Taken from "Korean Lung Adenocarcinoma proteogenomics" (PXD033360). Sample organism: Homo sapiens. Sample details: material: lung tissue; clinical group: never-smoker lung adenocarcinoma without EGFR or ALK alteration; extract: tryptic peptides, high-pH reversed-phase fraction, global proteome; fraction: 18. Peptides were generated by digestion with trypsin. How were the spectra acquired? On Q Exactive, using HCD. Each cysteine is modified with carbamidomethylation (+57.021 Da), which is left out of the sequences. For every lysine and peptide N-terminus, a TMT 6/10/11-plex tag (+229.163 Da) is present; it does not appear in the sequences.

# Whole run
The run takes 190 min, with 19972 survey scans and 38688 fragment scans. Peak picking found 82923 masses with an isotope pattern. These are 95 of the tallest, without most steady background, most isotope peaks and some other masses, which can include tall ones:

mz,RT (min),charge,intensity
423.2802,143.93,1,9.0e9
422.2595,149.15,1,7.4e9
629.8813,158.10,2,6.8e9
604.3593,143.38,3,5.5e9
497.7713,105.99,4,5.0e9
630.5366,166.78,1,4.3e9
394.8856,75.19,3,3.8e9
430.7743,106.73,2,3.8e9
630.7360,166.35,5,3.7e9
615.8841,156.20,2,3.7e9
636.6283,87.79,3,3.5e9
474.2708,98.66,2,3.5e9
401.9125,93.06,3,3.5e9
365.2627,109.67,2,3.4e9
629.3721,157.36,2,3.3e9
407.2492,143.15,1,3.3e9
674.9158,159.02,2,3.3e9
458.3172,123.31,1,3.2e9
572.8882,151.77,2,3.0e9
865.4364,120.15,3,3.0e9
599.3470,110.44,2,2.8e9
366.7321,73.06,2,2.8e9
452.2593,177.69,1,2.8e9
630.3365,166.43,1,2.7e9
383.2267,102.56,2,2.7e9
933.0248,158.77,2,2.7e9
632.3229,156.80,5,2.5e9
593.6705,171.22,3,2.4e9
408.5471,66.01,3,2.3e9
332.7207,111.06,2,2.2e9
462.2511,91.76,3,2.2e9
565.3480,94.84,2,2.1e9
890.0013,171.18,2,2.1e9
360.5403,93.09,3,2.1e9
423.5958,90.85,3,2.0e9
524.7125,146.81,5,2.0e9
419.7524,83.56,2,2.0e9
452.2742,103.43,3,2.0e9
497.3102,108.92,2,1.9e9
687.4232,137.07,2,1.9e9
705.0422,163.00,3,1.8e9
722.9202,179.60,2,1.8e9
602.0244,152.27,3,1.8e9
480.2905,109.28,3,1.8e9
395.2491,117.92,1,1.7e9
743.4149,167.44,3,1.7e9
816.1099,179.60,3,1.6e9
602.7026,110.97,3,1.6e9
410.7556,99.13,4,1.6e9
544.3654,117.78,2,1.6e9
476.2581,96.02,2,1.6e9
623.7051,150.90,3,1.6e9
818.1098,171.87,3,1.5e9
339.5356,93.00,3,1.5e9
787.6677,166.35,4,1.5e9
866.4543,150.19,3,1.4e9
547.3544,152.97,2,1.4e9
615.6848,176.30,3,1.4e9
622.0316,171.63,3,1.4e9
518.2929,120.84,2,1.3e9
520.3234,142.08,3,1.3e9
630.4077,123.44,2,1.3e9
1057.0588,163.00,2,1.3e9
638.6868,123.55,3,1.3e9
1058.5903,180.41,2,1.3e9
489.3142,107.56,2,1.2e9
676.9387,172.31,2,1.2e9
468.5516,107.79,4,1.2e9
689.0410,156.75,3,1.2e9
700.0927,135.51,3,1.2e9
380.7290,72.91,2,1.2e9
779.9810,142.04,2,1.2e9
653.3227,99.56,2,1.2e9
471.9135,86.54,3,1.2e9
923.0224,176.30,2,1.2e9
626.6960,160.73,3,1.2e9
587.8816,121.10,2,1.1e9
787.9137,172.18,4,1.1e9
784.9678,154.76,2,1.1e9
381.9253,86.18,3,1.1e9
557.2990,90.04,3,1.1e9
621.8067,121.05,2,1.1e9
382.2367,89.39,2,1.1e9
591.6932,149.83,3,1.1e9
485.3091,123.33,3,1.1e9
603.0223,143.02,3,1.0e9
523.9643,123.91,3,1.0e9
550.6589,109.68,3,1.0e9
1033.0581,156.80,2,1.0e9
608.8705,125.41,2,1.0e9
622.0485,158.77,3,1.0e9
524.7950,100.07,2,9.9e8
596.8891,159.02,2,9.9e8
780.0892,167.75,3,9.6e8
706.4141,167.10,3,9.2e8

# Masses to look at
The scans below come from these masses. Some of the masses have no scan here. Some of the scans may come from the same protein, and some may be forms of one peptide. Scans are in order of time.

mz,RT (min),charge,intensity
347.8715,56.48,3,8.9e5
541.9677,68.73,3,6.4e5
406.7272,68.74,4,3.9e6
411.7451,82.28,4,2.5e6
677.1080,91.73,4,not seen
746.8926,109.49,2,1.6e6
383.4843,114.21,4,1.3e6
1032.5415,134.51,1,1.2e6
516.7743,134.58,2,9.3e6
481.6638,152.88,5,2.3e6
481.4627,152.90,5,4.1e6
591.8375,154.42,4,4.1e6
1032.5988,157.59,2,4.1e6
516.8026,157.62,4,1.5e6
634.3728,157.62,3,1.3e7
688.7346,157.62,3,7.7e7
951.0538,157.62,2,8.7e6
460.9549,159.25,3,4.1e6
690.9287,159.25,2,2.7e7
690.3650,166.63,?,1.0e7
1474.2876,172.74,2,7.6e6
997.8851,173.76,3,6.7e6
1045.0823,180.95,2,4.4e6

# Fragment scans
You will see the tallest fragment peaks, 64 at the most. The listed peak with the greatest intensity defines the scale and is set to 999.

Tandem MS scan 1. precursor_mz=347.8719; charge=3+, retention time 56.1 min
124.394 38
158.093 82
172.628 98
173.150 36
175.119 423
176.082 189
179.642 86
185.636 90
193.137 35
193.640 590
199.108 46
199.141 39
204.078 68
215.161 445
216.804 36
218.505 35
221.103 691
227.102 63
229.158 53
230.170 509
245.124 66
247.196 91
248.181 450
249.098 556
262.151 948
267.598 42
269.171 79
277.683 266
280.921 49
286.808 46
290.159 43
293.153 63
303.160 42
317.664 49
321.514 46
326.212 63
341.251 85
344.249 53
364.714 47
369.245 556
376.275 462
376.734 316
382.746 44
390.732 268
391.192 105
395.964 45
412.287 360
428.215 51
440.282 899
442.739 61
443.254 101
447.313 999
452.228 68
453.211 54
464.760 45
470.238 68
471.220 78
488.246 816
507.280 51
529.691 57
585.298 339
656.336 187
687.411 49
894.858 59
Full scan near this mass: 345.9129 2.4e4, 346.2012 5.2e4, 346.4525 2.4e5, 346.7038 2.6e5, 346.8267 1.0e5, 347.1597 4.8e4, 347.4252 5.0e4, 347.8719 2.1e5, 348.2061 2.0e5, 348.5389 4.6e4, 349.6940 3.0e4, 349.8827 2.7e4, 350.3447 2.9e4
Proposed sequence: RAPPESR
Certainty: 99%
Labelled peaks:
262.151,y2
440.282,b2-NH3
488.246,y4
193.640,b1^2
230.170,tag ion
175.119,y1
585.298,y5
390.732,b5^2
277.683,b3^2
656.336,y6
391.192,y3
158.093,y1-NH3
269.171,b3-NH3^2
471.220,y4-NH3
470.238,y4-H2O
245.124,y2-NH3
293.153,y5^2
326.212,b4^2
227.102,internal PE
229.158,b2^2
199.108,internal PE-CO

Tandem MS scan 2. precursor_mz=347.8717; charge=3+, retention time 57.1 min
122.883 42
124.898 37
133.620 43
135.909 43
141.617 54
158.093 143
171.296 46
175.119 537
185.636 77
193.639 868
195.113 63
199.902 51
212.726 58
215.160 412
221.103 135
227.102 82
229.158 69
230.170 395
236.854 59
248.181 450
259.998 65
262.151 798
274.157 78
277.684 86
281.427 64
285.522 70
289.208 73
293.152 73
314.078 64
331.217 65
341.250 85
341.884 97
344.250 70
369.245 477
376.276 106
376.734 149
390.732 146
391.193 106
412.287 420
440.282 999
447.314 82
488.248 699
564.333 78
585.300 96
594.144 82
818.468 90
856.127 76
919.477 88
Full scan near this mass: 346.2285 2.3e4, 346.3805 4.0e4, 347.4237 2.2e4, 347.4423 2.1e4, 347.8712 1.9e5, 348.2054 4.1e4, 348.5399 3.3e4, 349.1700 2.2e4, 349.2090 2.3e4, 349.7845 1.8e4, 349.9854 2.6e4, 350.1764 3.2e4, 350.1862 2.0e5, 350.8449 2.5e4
The same precursor as scan 1. Recurring here: scan 1's b3^2, b5^2, y1, y2, y3, y4, y5 and y5^2.
Proposed sequence: RAPPESR
Certainty: 99%
Labelled peaks:
440.282,b2-NH3
193.639,b1^2
262.151,y2
488.248,y4
175.119,y1
230.170,tag ion
390.732,b5^2
158.093,y1-NH3
391.193,y3
585.300,y5
277.684,b3^2
227.102,internal PE
293.152,y5^2
229.158,b2^2
195.113,internal PP

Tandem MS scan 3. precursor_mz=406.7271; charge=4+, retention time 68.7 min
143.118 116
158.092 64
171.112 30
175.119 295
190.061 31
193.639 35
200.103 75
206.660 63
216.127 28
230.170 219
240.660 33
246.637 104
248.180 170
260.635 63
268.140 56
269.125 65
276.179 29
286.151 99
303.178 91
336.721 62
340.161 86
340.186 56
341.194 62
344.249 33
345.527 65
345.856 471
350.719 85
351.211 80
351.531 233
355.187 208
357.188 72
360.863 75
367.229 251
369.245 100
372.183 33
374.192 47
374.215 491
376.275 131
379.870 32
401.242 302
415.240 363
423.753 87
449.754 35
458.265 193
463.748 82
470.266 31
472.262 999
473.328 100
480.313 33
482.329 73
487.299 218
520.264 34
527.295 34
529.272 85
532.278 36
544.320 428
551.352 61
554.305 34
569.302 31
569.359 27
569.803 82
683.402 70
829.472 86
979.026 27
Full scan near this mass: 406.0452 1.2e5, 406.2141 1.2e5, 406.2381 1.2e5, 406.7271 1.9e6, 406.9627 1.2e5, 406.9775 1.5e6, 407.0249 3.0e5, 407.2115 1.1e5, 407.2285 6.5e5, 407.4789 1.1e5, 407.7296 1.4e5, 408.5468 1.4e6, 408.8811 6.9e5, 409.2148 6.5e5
Proposed sequence: RLSNENHGIAQR
Certainty: 99%
Labelled peaks:
472.262,b6^2
374.215,y3
544.320,y5
415.240,b5^2
175.119,y1
230.170,tag ion
487.299,y4
143.118,internal GI-CO
286.151,y2-NH3
303.178,y2
829.472,b5
350.719,b4^2
463.748,b6-NH3^2
200.103,internal AQ
360.863,b7^3
482.329,b2-NH3
357.188,y3-NH3
683.402,b4-NH3
158.092,y1-NH3
341.194,y6^2
532.278,b7-NH3^2
193.639,b1^2
527.295,y5-NH3
379.870,b8^3
569.302,b8^2
171.112,internal GI
569.359,b3-NH3

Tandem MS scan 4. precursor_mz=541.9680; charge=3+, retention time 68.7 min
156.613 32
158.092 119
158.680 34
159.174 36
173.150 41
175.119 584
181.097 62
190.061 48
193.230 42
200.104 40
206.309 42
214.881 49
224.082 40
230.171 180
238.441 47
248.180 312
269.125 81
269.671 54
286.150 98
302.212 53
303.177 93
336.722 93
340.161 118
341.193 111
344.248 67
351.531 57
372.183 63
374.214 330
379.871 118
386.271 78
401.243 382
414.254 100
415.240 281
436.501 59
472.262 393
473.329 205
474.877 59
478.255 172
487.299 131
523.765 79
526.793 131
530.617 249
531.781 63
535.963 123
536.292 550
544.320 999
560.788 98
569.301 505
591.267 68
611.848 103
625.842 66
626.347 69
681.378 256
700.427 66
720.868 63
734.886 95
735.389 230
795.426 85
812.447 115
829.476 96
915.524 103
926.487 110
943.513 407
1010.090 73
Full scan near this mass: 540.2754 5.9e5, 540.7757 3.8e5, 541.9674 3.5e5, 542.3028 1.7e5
The same neutral mass as scan 3, in a different charge state and at about the same time. Shared peaks include scan 3's b6^2, b8^2, y1, y2, y3, y4, y5 and y6^2.
Proposed sequence: RLSNENHGIAQR
Certainty: 99%
Labelled peaks:
544.320,y5
175.119,y1
536.292,precursor-NH3^3
569.301,b8^2
943.513,b6
472.262,b6^2
374.214,y3
415.240,b5^2
681.378,y6
230.171,tag ion
487.299,y4
535.963,precursor-H2O^3
158.092,y1-NH3
812.447,b5-NH3
341.193,y6^2
926.487,b6-NH3
915.524,a6
560.788,b8-NH3^2
286.150,y2-NH3
829.476,b5
303.177,y2
795.426,y7
386.271,b1
626.347,b9^2 M+1
625.842,b9^2
700.427,b4
531.781,b7-H2O^2
200.104,internal AQ

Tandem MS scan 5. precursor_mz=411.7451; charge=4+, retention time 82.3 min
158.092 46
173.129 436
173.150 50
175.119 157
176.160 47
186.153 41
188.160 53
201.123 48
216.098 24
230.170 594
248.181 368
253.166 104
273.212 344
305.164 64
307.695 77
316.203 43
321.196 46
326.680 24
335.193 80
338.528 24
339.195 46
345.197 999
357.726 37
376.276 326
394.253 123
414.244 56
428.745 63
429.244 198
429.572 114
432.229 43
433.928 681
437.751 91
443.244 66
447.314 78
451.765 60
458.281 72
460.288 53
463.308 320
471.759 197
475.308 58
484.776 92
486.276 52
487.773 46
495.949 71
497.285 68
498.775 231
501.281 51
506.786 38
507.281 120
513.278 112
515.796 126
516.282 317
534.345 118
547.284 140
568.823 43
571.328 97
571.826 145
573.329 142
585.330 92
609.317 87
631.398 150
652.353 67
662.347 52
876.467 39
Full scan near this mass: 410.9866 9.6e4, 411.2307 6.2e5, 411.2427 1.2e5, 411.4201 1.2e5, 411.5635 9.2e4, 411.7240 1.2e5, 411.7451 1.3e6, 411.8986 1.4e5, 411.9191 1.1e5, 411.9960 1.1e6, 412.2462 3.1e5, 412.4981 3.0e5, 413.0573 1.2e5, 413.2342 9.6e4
Proposed sequence: DLRQDRPASK
Certainty: 99%
Labelled peaks:
345.197,b1
433.928,y9^3
230.170,tag ion
376.276,y1
463.308,y2
498.775,b6-NH3^2
631.398,y4
515.796,y7^2
394.253,y5^2
534.345,y3
513.278,internal LRQD
585.330,y8-NH3^2
307.695,b3^2
458.281,b2
451.765,y6^2
316.203,y4^2
506.786,y7-H2O^2
338.528,b6^3

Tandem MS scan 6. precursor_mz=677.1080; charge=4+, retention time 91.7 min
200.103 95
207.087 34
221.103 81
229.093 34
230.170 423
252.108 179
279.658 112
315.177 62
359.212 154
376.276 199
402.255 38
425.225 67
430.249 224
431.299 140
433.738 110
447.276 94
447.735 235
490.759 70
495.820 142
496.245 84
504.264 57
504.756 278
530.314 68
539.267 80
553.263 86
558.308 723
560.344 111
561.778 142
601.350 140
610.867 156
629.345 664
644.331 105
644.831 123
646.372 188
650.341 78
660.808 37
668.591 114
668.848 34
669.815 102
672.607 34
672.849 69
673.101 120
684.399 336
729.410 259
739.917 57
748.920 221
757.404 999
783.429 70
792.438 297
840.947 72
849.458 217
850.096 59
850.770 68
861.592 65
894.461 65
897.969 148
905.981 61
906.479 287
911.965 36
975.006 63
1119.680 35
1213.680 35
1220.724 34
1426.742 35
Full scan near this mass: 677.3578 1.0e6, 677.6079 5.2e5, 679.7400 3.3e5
Proposed sequence: EAQAQHNNSEFTEEQKK
Certainty: 99%
Labelled peaks:
757.404,b5
558.308,b3
629.345,b4
230.170,tag ion
684.399,y7^2
792.438,y9^2
906.479,y11^2
504.756,b7^2
729.410,a5
447.735,b6^2
430.249,b2
748.920,y8^2
849.458,y10^2
376.276,y1
252.108,internal HN
610.867,y6^2
359.212,b1
897.969,y11-NH3^2
495.820,y4^2
561.778,b8^2
431.299,y3^2
601.350,a4
673.101,precursor-NH3^4 M+1
560.344,y5^2
669.815,b10^2
200.103,internal AQ
553.263,b8-NH3^2
496.245,b7-NH3^2
650.341,y12^3
840.947,y10-NH3^2
783.429,y9-H2O^2
672.849,precursor-NH3^4
530.314,a3
861.592,y3
894.461,b6
975.006,y12^2
739.917,y8-H2O^2
402.255,a2
660.808,b10-H2O^2
1119.680,y5
1220.724,y6
672.607,precursor-H2O^4
229.093,internal NN

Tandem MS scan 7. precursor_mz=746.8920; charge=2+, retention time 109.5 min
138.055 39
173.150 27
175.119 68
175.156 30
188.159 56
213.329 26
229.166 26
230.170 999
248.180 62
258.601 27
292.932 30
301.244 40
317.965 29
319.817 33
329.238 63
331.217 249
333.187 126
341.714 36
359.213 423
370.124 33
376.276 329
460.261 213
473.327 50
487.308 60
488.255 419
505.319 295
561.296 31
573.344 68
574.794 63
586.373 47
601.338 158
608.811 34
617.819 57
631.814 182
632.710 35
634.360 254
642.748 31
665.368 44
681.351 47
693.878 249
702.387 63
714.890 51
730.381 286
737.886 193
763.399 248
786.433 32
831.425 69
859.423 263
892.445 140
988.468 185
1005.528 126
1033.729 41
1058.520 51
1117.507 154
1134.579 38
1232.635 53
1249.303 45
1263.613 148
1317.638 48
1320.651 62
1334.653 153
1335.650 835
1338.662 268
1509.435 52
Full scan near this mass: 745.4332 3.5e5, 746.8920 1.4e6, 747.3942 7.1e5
Proposed sequence: EELEEEEK
Certainty: 99%
Labelled peaks:
230.170,tag ion
359.213,b1
488.255,b2
376.276,y1
505.319,y2
730.381,b4
859.423,b5
634.360,y3
331.217,a1
763.399,y4
460.261,a2
737.886,precursor-H2O^2
988.468,b6
601.338,b3
1117.507,b7
892.445,y5
1005.528,y6
831.425,a5
573.344,a3
702.387,a4
487.308,y2-H2O
1134.579,y7

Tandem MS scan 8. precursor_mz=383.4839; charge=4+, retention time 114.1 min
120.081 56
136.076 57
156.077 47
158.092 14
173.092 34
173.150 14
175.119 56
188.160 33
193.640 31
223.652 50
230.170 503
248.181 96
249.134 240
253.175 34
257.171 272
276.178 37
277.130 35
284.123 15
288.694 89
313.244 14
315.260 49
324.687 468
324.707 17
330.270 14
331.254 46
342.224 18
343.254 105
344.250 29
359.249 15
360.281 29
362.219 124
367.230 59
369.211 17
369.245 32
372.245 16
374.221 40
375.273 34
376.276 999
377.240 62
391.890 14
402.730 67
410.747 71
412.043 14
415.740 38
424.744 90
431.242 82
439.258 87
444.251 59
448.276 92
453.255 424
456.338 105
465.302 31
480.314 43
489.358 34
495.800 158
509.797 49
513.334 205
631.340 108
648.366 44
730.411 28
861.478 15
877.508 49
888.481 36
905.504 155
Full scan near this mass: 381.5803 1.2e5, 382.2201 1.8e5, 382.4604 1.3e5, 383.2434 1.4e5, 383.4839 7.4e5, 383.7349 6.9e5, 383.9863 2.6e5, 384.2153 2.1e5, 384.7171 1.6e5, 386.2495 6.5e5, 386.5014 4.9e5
Proposed sequence: RFDVTGIHK
Certainty: 99%
Labelled peaks:
376.276,y1
230.170,tag ion
324.687,b3^2
453.255,b6^2
257.171,y2^2
513.334,y2
905.504,b6
631.340,b3-NH3
424.744,b5^2
444.251,b6-H2O^2
120.081,immonium F
509.797,b7^2
877.508,a6
648.366,b3
374.221,b4^2
415.740,b5-H2O^2
888.481,b6-NH3
193.640,b1^2
730.411,b4-NH3
342.224,y4^2
359.249,y1-NH3

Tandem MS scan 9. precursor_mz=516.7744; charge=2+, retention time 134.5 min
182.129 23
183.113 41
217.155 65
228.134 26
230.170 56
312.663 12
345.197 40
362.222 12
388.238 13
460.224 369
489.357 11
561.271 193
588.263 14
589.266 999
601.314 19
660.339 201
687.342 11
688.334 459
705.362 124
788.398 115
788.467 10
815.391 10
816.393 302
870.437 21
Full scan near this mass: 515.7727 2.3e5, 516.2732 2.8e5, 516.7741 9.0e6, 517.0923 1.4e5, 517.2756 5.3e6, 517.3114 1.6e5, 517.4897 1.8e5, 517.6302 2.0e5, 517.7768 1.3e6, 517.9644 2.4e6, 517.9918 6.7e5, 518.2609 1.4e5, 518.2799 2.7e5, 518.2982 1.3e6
Proposed sequence: DDEVQVV
Certainty: 95%
Labelled peaks:
589.266,b3
688.334,b4
460.224,b2
816.393,b5
660.339,a4
561.271,a3
788.398,a5
217.155,y2
230.170,tag ion
345.197,b1
228.134,internal VQ

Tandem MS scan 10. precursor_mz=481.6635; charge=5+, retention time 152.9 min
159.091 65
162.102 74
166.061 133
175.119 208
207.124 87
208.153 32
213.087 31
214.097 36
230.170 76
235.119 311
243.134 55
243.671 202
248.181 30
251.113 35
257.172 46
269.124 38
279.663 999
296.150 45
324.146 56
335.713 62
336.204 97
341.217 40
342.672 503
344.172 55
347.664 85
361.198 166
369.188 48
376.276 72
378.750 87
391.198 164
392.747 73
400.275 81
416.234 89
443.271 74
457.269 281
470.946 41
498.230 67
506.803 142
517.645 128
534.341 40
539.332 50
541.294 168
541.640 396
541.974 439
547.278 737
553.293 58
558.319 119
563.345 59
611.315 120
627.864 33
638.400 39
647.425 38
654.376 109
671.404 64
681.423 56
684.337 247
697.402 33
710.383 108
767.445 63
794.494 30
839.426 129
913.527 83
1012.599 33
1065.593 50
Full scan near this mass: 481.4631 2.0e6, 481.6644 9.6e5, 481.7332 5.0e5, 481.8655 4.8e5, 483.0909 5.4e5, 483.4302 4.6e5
Proposed sequence: RGDIIEVLERPDPHWWR isolated at M+1
Certainty: 99%
Labelled peaks:
279.663,b3^2
547.278,y3
342.672,y4^2
541.974,b12^3 M+1
541.640,b12^3
235.119,internal PH
457.269,b6^2
684.337,y4
175.119,y1
541.294,b3-NH3
361.198,y2
391.198,y5^2
506.803,b7^2
558.319,b3
654.376,b4-NH3
336.204,b4^2
207.124,internal PH-CO
913.527,b6
230.170,tag ion
392.747,b5^2
498.230,internal ERPD
159.091,immonium W
671.404,b4
563.345,b8^2
324.146,internal HW
344.172,y2-NH3
243.134,internal IE
369.188,internal RPD
296.150,internal HW-CO
470.946,b10^3
697.402,b10-NH3^2
1012.599,b7
627.864,b9^2
213.087,internal PD

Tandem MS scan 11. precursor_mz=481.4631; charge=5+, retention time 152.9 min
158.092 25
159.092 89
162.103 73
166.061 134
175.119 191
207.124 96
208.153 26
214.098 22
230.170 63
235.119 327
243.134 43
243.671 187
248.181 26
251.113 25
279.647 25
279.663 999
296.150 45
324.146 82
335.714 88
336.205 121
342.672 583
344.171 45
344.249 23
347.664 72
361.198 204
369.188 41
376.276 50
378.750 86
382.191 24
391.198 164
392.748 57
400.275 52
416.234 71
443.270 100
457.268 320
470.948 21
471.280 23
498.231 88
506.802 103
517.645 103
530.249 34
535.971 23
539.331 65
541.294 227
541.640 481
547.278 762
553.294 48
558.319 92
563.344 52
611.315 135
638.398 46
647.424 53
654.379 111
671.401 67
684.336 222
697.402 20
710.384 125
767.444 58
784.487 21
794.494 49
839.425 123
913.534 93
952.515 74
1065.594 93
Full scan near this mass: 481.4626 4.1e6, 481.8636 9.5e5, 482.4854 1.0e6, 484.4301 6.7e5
Proposed sequence: RGDIIEVLERPDPHWWR
Certainty: 99%
Labelled peaks:
279.663,b3^2
547.278,y3
342.672,y4^2
541.640,b12^3
235.119,internal PH
457.268,b6^2
541.294,b3-NH3
684.336,y4
361.198,y2
175.119,y1
391.198,y5^2
336.205,b4^2
654.379,b4-NH3
506.802,b7^2
207.124,internal PH-CO
913.534,b6
558.319,b3
159.092,immonium W
498.231,internal ERPD
324.146,internal HW
671.401,b4
230.170,tag ion
392.748,b5^2
563.344,b8^2
344.171,y2-NH3
296.150,internal HW-CO
243.134,internal IE
369.188,internal RPD
530.249,y3-NH3
158.092,y1-NH3
471.280,b10^3 M+1
470.948,b10^3
784.487,b5
697.402,b10-NH3^2

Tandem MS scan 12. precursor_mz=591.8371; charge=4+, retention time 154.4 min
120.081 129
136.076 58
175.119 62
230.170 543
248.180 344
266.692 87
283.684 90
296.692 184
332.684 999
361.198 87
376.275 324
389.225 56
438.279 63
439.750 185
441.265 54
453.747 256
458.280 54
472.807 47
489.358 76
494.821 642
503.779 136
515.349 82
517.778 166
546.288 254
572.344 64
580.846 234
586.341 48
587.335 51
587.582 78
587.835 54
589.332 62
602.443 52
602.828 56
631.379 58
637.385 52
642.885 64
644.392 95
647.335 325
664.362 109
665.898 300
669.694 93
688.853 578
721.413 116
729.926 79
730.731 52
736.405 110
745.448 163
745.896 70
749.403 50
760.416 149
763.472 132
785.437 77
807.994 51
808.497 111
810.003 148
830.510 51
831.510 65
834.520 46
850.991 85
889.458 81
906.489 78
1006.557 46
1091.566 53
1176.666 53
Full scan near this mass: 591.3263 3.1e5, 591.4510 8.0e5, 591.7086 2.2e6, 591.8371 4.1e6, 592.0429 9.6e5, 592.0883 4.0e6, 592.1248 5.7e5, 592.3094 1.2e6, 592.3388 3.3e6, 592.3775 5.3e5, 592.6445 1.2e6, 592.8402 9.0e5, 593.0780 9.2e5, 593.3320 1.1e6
Proposed sequence: RYDLEQGLGDLLTERK
Certainty: 99%
Labelled peaks:
332.684,b3^2
494.821,y6^2
688.853,b10^2
230.170,tag ion
647.335,b3-NH3
376.275,y1
665.898,y10^2
453.747,b5^2
546.288,b7^2
580.846,y8^2
517.778,b6^2
760.416,b4-NH3
721.413,y11-NH3^2
664.362,b3
644.392,y3-NH3
266.692,y2^2
850.991,y13^2
515.349,y2-NH3
889.458,b5-NH3
729.926,y11^2
906.489,b5
587.582,precursor-NH3^4
785.437,y12-H2O^2
438.279,y5^2
136.076,immonium Y
389.225,b4^2
602.828,b8^2
587.835,precursor-NH3^4 M+1
1091.566,b7
637.385,y9^2
587.335,precursor-H2O^4

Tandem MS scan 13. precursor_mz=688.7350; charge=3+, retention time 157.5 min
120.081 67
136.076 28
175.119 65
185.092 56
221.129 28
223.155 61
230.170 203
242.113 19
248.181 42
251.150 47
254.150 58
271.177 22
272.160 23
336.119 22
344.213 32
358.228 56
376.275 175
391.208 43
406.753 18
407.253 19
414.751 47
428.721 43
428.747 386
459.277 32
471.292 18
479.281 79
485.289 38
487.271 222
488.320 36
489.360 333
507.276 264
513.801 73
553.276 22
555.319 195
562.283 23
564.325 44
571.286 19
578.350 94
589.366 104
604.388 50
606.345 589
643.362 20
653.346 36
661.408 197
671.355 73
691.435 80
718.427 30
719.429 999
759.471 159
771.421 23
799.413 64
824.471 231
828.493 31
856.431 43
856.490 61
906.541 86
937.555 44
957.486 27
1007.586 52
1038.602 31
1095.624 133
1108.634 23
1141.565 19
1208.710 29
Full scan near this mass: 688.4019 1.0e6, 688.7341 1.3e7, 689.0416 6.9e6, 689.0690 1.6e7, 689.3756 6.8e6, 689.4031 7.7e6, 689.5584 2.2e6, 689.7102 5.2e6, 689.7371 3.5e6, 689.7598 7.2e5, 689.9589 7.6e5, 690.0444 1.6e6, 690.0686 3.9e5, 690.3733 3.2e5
Proposed sequence: GGYVLHIGTIYGDLK
Certainty: 99%
Labelled peaks:
719.429,b5
606.345,b4
428.747,b6^2
489.360,y2
507.276,b3
824.471,y5
230.170,tag ion
661.408,y4
555.319,b9-H2O^2
376.275,y1
1095.624,y8
578.350,a4
691.435,a5
479.281,a3
513.801,b8^2
856.490,b6
223.155,internal LH-CO
254.150,internal IGT-H2O
604.388,y3
251.150,internal LH
564.325,b9^2
937.555,y6
485.289,b7^2
344.213,b2
828.493,a6
1038.602,y7
1208.710,y9
136.076,immonium Y
272.160,internal IGT
336.119,internal YGD
Probably co-isolated: QEPSQGTTTFAVTSILR, charge 3, m/z 689.04; its peaks: y1 175.119, b2 487.271, y4 488.320, y5 589.366, b4 671.355, y7 759.471, b5 799.413, b6 856.431, y8 906.541, b7 957.486, y9 1007.586, y10 1108.634

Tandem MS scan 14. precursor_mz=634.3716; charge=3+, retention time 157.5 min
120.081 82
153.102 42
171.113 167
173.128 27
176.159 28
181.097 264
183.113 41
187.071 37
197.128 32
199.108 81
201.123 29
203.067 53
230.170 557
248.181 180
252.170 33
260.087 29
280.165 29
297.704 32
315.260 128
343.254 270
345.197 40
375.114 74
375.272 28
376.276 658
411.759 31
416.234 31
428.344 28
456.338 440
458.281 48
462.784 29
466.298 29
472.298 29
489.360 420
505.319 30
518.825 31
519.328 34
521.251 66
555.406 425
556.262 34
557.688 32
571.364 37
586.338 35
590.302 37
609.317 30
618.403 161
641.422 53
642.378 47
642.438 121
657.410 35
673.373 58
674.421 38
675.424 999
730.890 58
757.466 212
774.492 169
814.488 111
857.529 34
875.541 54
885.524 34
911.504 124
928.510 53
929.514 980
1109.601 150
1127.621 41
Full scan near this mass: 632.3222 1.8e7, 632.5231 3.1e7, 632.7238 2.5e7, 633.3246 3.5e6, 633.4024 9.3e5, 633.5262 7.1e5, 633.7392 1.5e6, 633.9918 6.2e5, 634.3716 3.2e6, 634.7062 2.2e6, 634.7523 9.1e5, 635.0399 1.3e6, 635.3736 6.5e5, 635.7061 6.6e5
Proposed sequence: ILVSDGDPTVGELK
Certainty: 99%
Labelled peaks:
675.424,y4
929.514,b7
376.276,y1
230.170,tag ion
456.338,b2
555.406,b3
489.360,y2
343.254,b1
181.097,internal PT-H2O
757.466,b5
774.492,y5
171.113,internal PT-CO
618.403,y3
1109.601,b9-H2O
315.260,a1
911.504,b7-H2O
642.438,b4
814.488,b6
199.108,internal PT
375.114,internal SDGD
875.541,y6
203.067,internal SD
1127.621,b9
183.113,internal TV-H2O
187.071,internal GE
657.410,y4-H2O
857.529,y6-H2O
201.123,internal TV
260.087,internal SDG
428.344,a2
173.128,internal TV-CO

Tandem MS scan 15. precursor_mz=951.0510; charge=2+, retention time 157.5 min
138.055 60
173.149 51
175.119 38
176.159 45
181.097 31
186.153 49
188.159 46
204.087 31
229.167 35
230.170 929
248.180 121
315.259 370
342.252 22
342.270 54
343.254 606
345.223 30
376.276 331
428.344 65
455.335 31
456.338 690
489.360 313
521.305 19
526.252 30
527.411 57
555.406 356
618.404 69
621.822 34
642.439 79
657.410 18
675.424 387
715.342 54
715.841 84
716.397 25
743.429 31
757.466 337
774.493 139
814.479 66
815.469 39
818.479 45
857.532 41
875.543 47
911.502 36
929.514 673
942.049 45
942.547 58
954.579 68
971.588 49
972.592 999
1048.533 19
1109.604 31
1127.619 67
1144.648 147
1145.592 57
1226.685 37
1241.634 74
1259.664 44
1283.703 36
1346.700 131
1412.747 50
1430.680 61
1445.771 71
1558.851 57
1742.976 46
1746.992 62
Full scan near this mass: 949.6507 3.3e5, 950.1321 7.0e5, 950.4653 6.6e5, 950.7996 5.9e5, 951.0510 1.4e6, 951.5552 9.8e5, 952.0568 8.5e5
The same neutral mass as scan 14, in a different charge state and at about the same time. Shared peaks include that scan's b7, b9, y1, y2, y3, y4, y5 and y6.
Proposed sequence: ILVSDGDPTVGELK
Certainty: 99%
Labelled peaks:
972.592,y7
230.170,tag ion
456.338,b2
929.514,b7
343.254,b1
675.424,y4
315.259,a1
555.406,b3
757.466,b5
376.276,y1
489.360,y2
1144.648,y9
774.493,y5
1346.700,y11
642.439,b4
1445.771,y12
618.404,y3
954.579,y7-H2O
1127.619,b9
814.479,b6
428.344,a2
942.547,precursor-NH3^2
1558.851,y13
527.411,a3
1412.747,b12
875.543,y6
942.049,precursor-H2O^2
1259.664,y10
857.532,y6-H2O
1226.685,b10
1283.703,b11
911.502,b7-H2O
621.822,y10-NH3^2
1109.604,b9-H2O
657.410,y4-H2O

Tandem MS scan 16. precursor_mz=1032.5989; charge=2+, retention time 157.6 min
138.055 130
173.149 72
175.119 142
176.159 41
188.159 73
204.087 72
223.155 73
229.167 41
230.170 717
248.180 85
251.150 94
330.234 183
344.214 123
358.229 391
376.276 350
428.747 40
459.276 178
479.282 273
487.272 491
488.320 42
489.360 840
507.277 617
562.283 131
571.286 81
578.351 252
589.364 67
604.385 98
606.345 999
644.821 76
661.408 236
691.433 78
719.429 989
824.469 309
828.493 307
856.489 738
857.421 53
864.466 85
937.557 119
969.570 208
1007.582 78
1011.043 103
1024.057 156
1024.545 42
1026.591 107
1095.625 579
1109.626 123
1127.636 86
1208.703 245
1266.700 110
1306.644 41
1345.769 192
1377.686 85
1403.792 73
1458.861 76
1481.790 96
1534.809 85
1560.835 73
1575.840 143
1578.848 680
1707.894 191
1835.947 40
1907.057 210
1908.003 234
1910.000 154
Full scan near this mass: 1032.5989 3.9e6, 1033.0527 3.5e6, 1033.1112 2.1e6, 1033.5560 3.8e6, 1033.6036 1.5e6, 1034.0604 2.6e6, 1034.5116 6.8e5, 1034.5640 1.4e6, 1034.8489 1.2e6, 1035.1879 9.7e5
Same neutral mass as scan 13, in a different charge state and at about the same time. Recurring here: scan 13's y1, y2, y3, y4, y5, y6, y8 and y9.
Proposed sequence: GGYVLHIGTIYGDLK
Certainty: 99%
Labelled peaks:
606.345,b4
719.429,b5
489.360,y2
856.489,b6
230.170,tag ion
507.277,b3
1095.625,y8
376.276,y1
824.469,y5
828.493,a6
479.282,a3
578.351,a4
1208.703,y9
661.408,y4
969.570,b7
1345.769,y10
1575.840,b13
1109.626,b9-H2O
344.214,b2
937.557,y6
1026.591,b8
604.385,y3
251.150,internal LH
1127.636,b9
691.433,a5
1458.861,y11
1403.792,b11
223.155,internal LH-CO
Probably co-isolated: QEPSQGTTTFAVTSILR, charge 2, m/z 1033.06; its peaks: y1 175.119, b2 487.272, y4 488.320, y5 589.364, y9 1007.582, y12 1266.700, b10 1306.644, b11 1377.686, y14 1481.790, y15 1578.848, y16 1707.894

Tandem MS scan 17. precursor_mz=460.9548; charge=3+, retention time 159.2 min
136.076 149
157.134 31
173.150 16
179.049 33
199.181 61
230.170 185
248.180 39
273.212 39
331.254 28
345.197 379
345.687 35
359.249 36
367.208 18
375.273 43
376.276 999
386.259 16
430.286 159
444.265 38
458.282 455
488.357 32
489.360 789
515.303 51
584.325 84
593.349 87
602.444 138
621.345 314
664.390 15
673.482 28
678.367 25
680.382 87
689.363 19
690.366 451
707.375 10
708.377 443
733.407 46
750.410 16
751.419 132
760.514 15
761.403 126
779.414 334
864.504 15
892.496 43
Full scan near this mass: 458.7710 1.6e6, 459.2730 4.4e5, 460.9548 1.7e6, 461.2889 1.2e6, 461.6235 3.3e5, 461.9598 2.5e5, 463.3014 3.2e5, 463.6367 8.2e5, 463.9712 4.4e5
Proposed sequence: DLYSALIK
Certainty: 99%
Labelled peaks:
376.276,y1
489.360,y2
458.282,b2
690.366,b4-H2O
708.377,b4
345.197,b1
779.414,b5
621.345,b3
230.170,tag ion
430.286,a2
136.076,immonium Y
602.444,y3
751.419,a5
761.403,b5-H2O
680.382,a4
593.349,a3
892.496,b6
359.249,y1-NH3
673.482,y4
760.514,y5
864.504,a6

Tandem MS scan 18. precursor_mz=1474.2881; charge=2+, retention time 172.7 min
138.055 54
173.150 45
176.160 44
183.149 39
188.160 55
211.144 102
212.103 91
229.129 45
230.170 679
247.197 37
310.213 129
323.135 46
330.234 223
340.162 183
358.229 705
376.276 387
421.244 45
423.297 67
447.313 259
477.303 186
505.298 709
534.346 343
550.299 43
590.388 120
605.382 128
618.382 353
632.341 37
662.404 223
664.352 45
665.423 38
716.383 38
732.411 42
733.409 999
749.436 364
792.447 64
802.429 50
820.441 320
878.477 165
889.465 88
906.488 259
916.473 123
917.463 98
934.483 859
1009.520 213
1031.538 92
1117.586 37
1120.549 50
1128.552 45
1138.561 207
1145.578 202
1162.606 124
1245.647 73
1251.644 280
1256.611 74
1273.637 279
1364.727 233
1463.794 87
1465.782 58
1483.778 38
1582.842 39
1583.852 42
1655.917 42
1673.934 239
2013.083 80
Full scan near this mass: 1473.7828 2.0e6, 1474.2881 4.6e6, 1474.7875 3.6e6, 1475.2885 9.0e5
Proposed sequence: QFIDSNPNQPLVILEMESGASAK isolated at M+1
Certainty: 99%
Labelled peaks:
733.409,b4
934.483,b6
505.298,b2
358.229,b1
230.170,tag ion
376.276,y1
749.436,y6
618.382,b3
534.346,y3
820.441,b5
1251.644,y10
1273.637,b9
447.313,y2
906.488,a6
1673.934,y14
1364.727,y11
662.404,y5
330.234,a1
1009.520,y8
1138.561,y9
1145.578,b8
477.303,a2
340.162,internal PNQ
878.477,y7
310.213,internal PLV
605.382,y4
916.473,b6-H2O
590.388,a3
211.144,internal PL
917.463,b6-NH3
1031.538,b7
212.103,internal NP
1463.794,y12
2013.083,y17
1256.611,b9-NH3
1245.647,a9
423.297,internal PLVI
792.447,a5
802.429,b5-H2O
1120.549,y9-H2O
1128.552,b8-NH3
550.299,internal PNQPL
1583.852,b12 M+1
1655.917,y14-H2O
183.149,internal PL-CO
1582.842,b12
716.383,b4-NH3
665.423,internal PLVILE
1483.778,b11
1117.586,a8

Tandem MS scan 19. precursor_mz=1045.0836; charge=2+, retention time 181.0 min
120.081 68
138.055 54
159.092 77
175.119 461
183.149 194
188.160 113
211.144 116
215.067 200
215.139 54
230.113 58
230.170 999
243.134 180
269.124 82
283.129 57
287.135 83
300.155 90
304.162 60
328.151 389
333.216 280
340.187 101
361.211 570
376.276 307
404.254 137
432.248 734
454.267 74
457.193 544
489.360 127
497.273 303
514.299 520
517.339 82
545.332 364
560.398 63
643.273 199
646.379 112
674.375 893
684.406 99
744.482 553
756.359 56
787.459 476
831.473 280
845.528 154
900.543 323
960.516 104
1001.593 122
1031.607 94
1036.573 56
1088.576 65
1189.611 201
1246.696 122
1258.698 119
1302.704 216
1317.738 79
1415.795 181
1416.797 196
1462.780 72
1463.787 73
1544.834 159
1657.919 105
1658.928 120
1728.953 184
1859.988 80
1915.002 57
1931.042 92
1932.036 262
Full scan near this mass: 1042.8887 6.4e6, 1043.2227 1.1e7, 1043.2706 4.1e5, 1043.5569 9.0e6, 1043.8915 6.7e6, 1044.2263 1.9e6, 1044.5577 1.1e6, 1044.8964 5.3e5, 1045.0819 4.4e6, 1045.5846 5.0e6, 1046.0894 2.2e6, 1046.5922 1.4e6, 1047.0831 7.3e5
Proposed sequence: MALELLTQEFGIPIER
Certainty: 99%
Labelled peaks:
230.170,tag ion
674.375,b4
432.248,b2
361.211,b1
514.299,y4
787.459,b5
175.119,y1
545.332,b3
900.543,b6
497.273,y4-NH3
333.216,a1
831.473,y7
1302.704,y11
1416.797,y12 M+1
183.149,internal IP-CO
1728.953,y15
1415.795,y12
243.134,internal LE
1544.834,y13
404.254,a2
1001.593,b7
1658.928,y14 M+1
1258.698,b9
211.144,internal IP
646.379,a4
1657.919,y14
960.516,y8
340.187,internal PIE
684.406,y6
287.135,y2-NH3
517.339,a3
1463.787,b11 M+1
1462.780,b11
120.081,immonium F
1088.576,y9
304.162,y2
230.113,internal TQ
1036.573,precursor-NH3^2
215.139,internal LT

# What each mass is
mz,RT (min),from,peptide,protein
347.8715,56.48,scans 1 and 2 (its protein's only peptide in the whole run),RAPPESR,TST (rests on one peptide)
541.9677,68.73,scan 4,RLSNENHGIAQR,ITIH2
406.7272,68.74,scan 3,RLSNENHGIAQR,ITIH2
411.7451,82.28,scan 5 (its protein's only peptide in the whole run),DLRQDRPASK,DCAF8 (or a close relative) (rests on one peptide)
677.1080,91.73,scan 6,EAQAQHNNSEFTEEQKK,AIDA
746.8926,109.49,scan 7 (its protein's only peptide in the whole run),EELEEEEK,RHBDL2 (rests on one peptide)
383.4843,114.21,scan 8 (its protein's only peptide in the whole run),RFDVTGIHK,TECPR2 (rests on one peptide)
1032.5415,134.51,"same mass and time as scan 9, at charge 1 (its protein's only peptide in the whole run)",DDEVQVV,RPL26 (or a close relative) (rests on one peptide)
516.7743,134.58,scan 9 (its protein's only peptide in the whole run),DDEVQVV,RPL26 (or a close relative) (rests on one peptide)
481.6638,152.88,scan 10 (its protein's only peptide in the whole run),RGDIIEVLERPDPHWWR isolated at M+1,GRAP (rests on one peptide)
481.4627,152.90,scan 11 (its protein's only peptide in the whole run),RGDIIEVLERPDPHWWR,GRAP (rests on one peptide)
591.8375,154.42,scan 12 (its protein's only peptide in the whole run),RYDLEQGLGDLLTERK,RNF20 (rests on one peptide)
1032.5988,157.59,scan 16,GGYVLHIGTIYGDLK,AARS1
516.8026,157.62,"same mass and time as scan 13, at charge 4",GGYVLHIGTIYGDLK,AARS1
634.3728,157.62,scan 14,ILVSDGDPTVGELK,ITIH2
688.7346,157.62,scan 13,GGYVLHIGTIYGDLK,AARS1
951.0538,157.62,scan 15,ILVSDGDPTVGELK,ITIH2
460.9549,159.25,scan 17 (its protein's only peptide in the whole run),DLYSALIK,ZMPSTE24 (rests on one peptide)
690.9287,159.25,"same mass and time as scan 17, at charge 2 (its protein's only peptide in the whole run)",DLYSALIK,ZMPSTE24 (rests on one peptide)
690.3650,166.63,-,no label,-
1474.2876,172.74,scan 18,QFIDSNPNQPLVILEMESGASAK isolated at M+1,AARS1
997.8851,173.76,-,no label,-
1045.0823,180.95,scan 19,MALELLTQEFGIPIER,AARS1

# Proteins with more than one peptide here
- Scans 3, 4, 14 and 15: 2 peptides of Inter-alpha-trypsin inhibitor heavy chain H2 (ITIH2, P19823). These scans cover residues 417-430 and 464-475 of its 946 residues.
- Scans 13, 16, 18 and 19: 3 peptides of Alanine--tRNA ligase, cytoplasmic (AARS1, P49588). These scans cover residues 117-132, 570-584 and 847-869 of its 968 residues.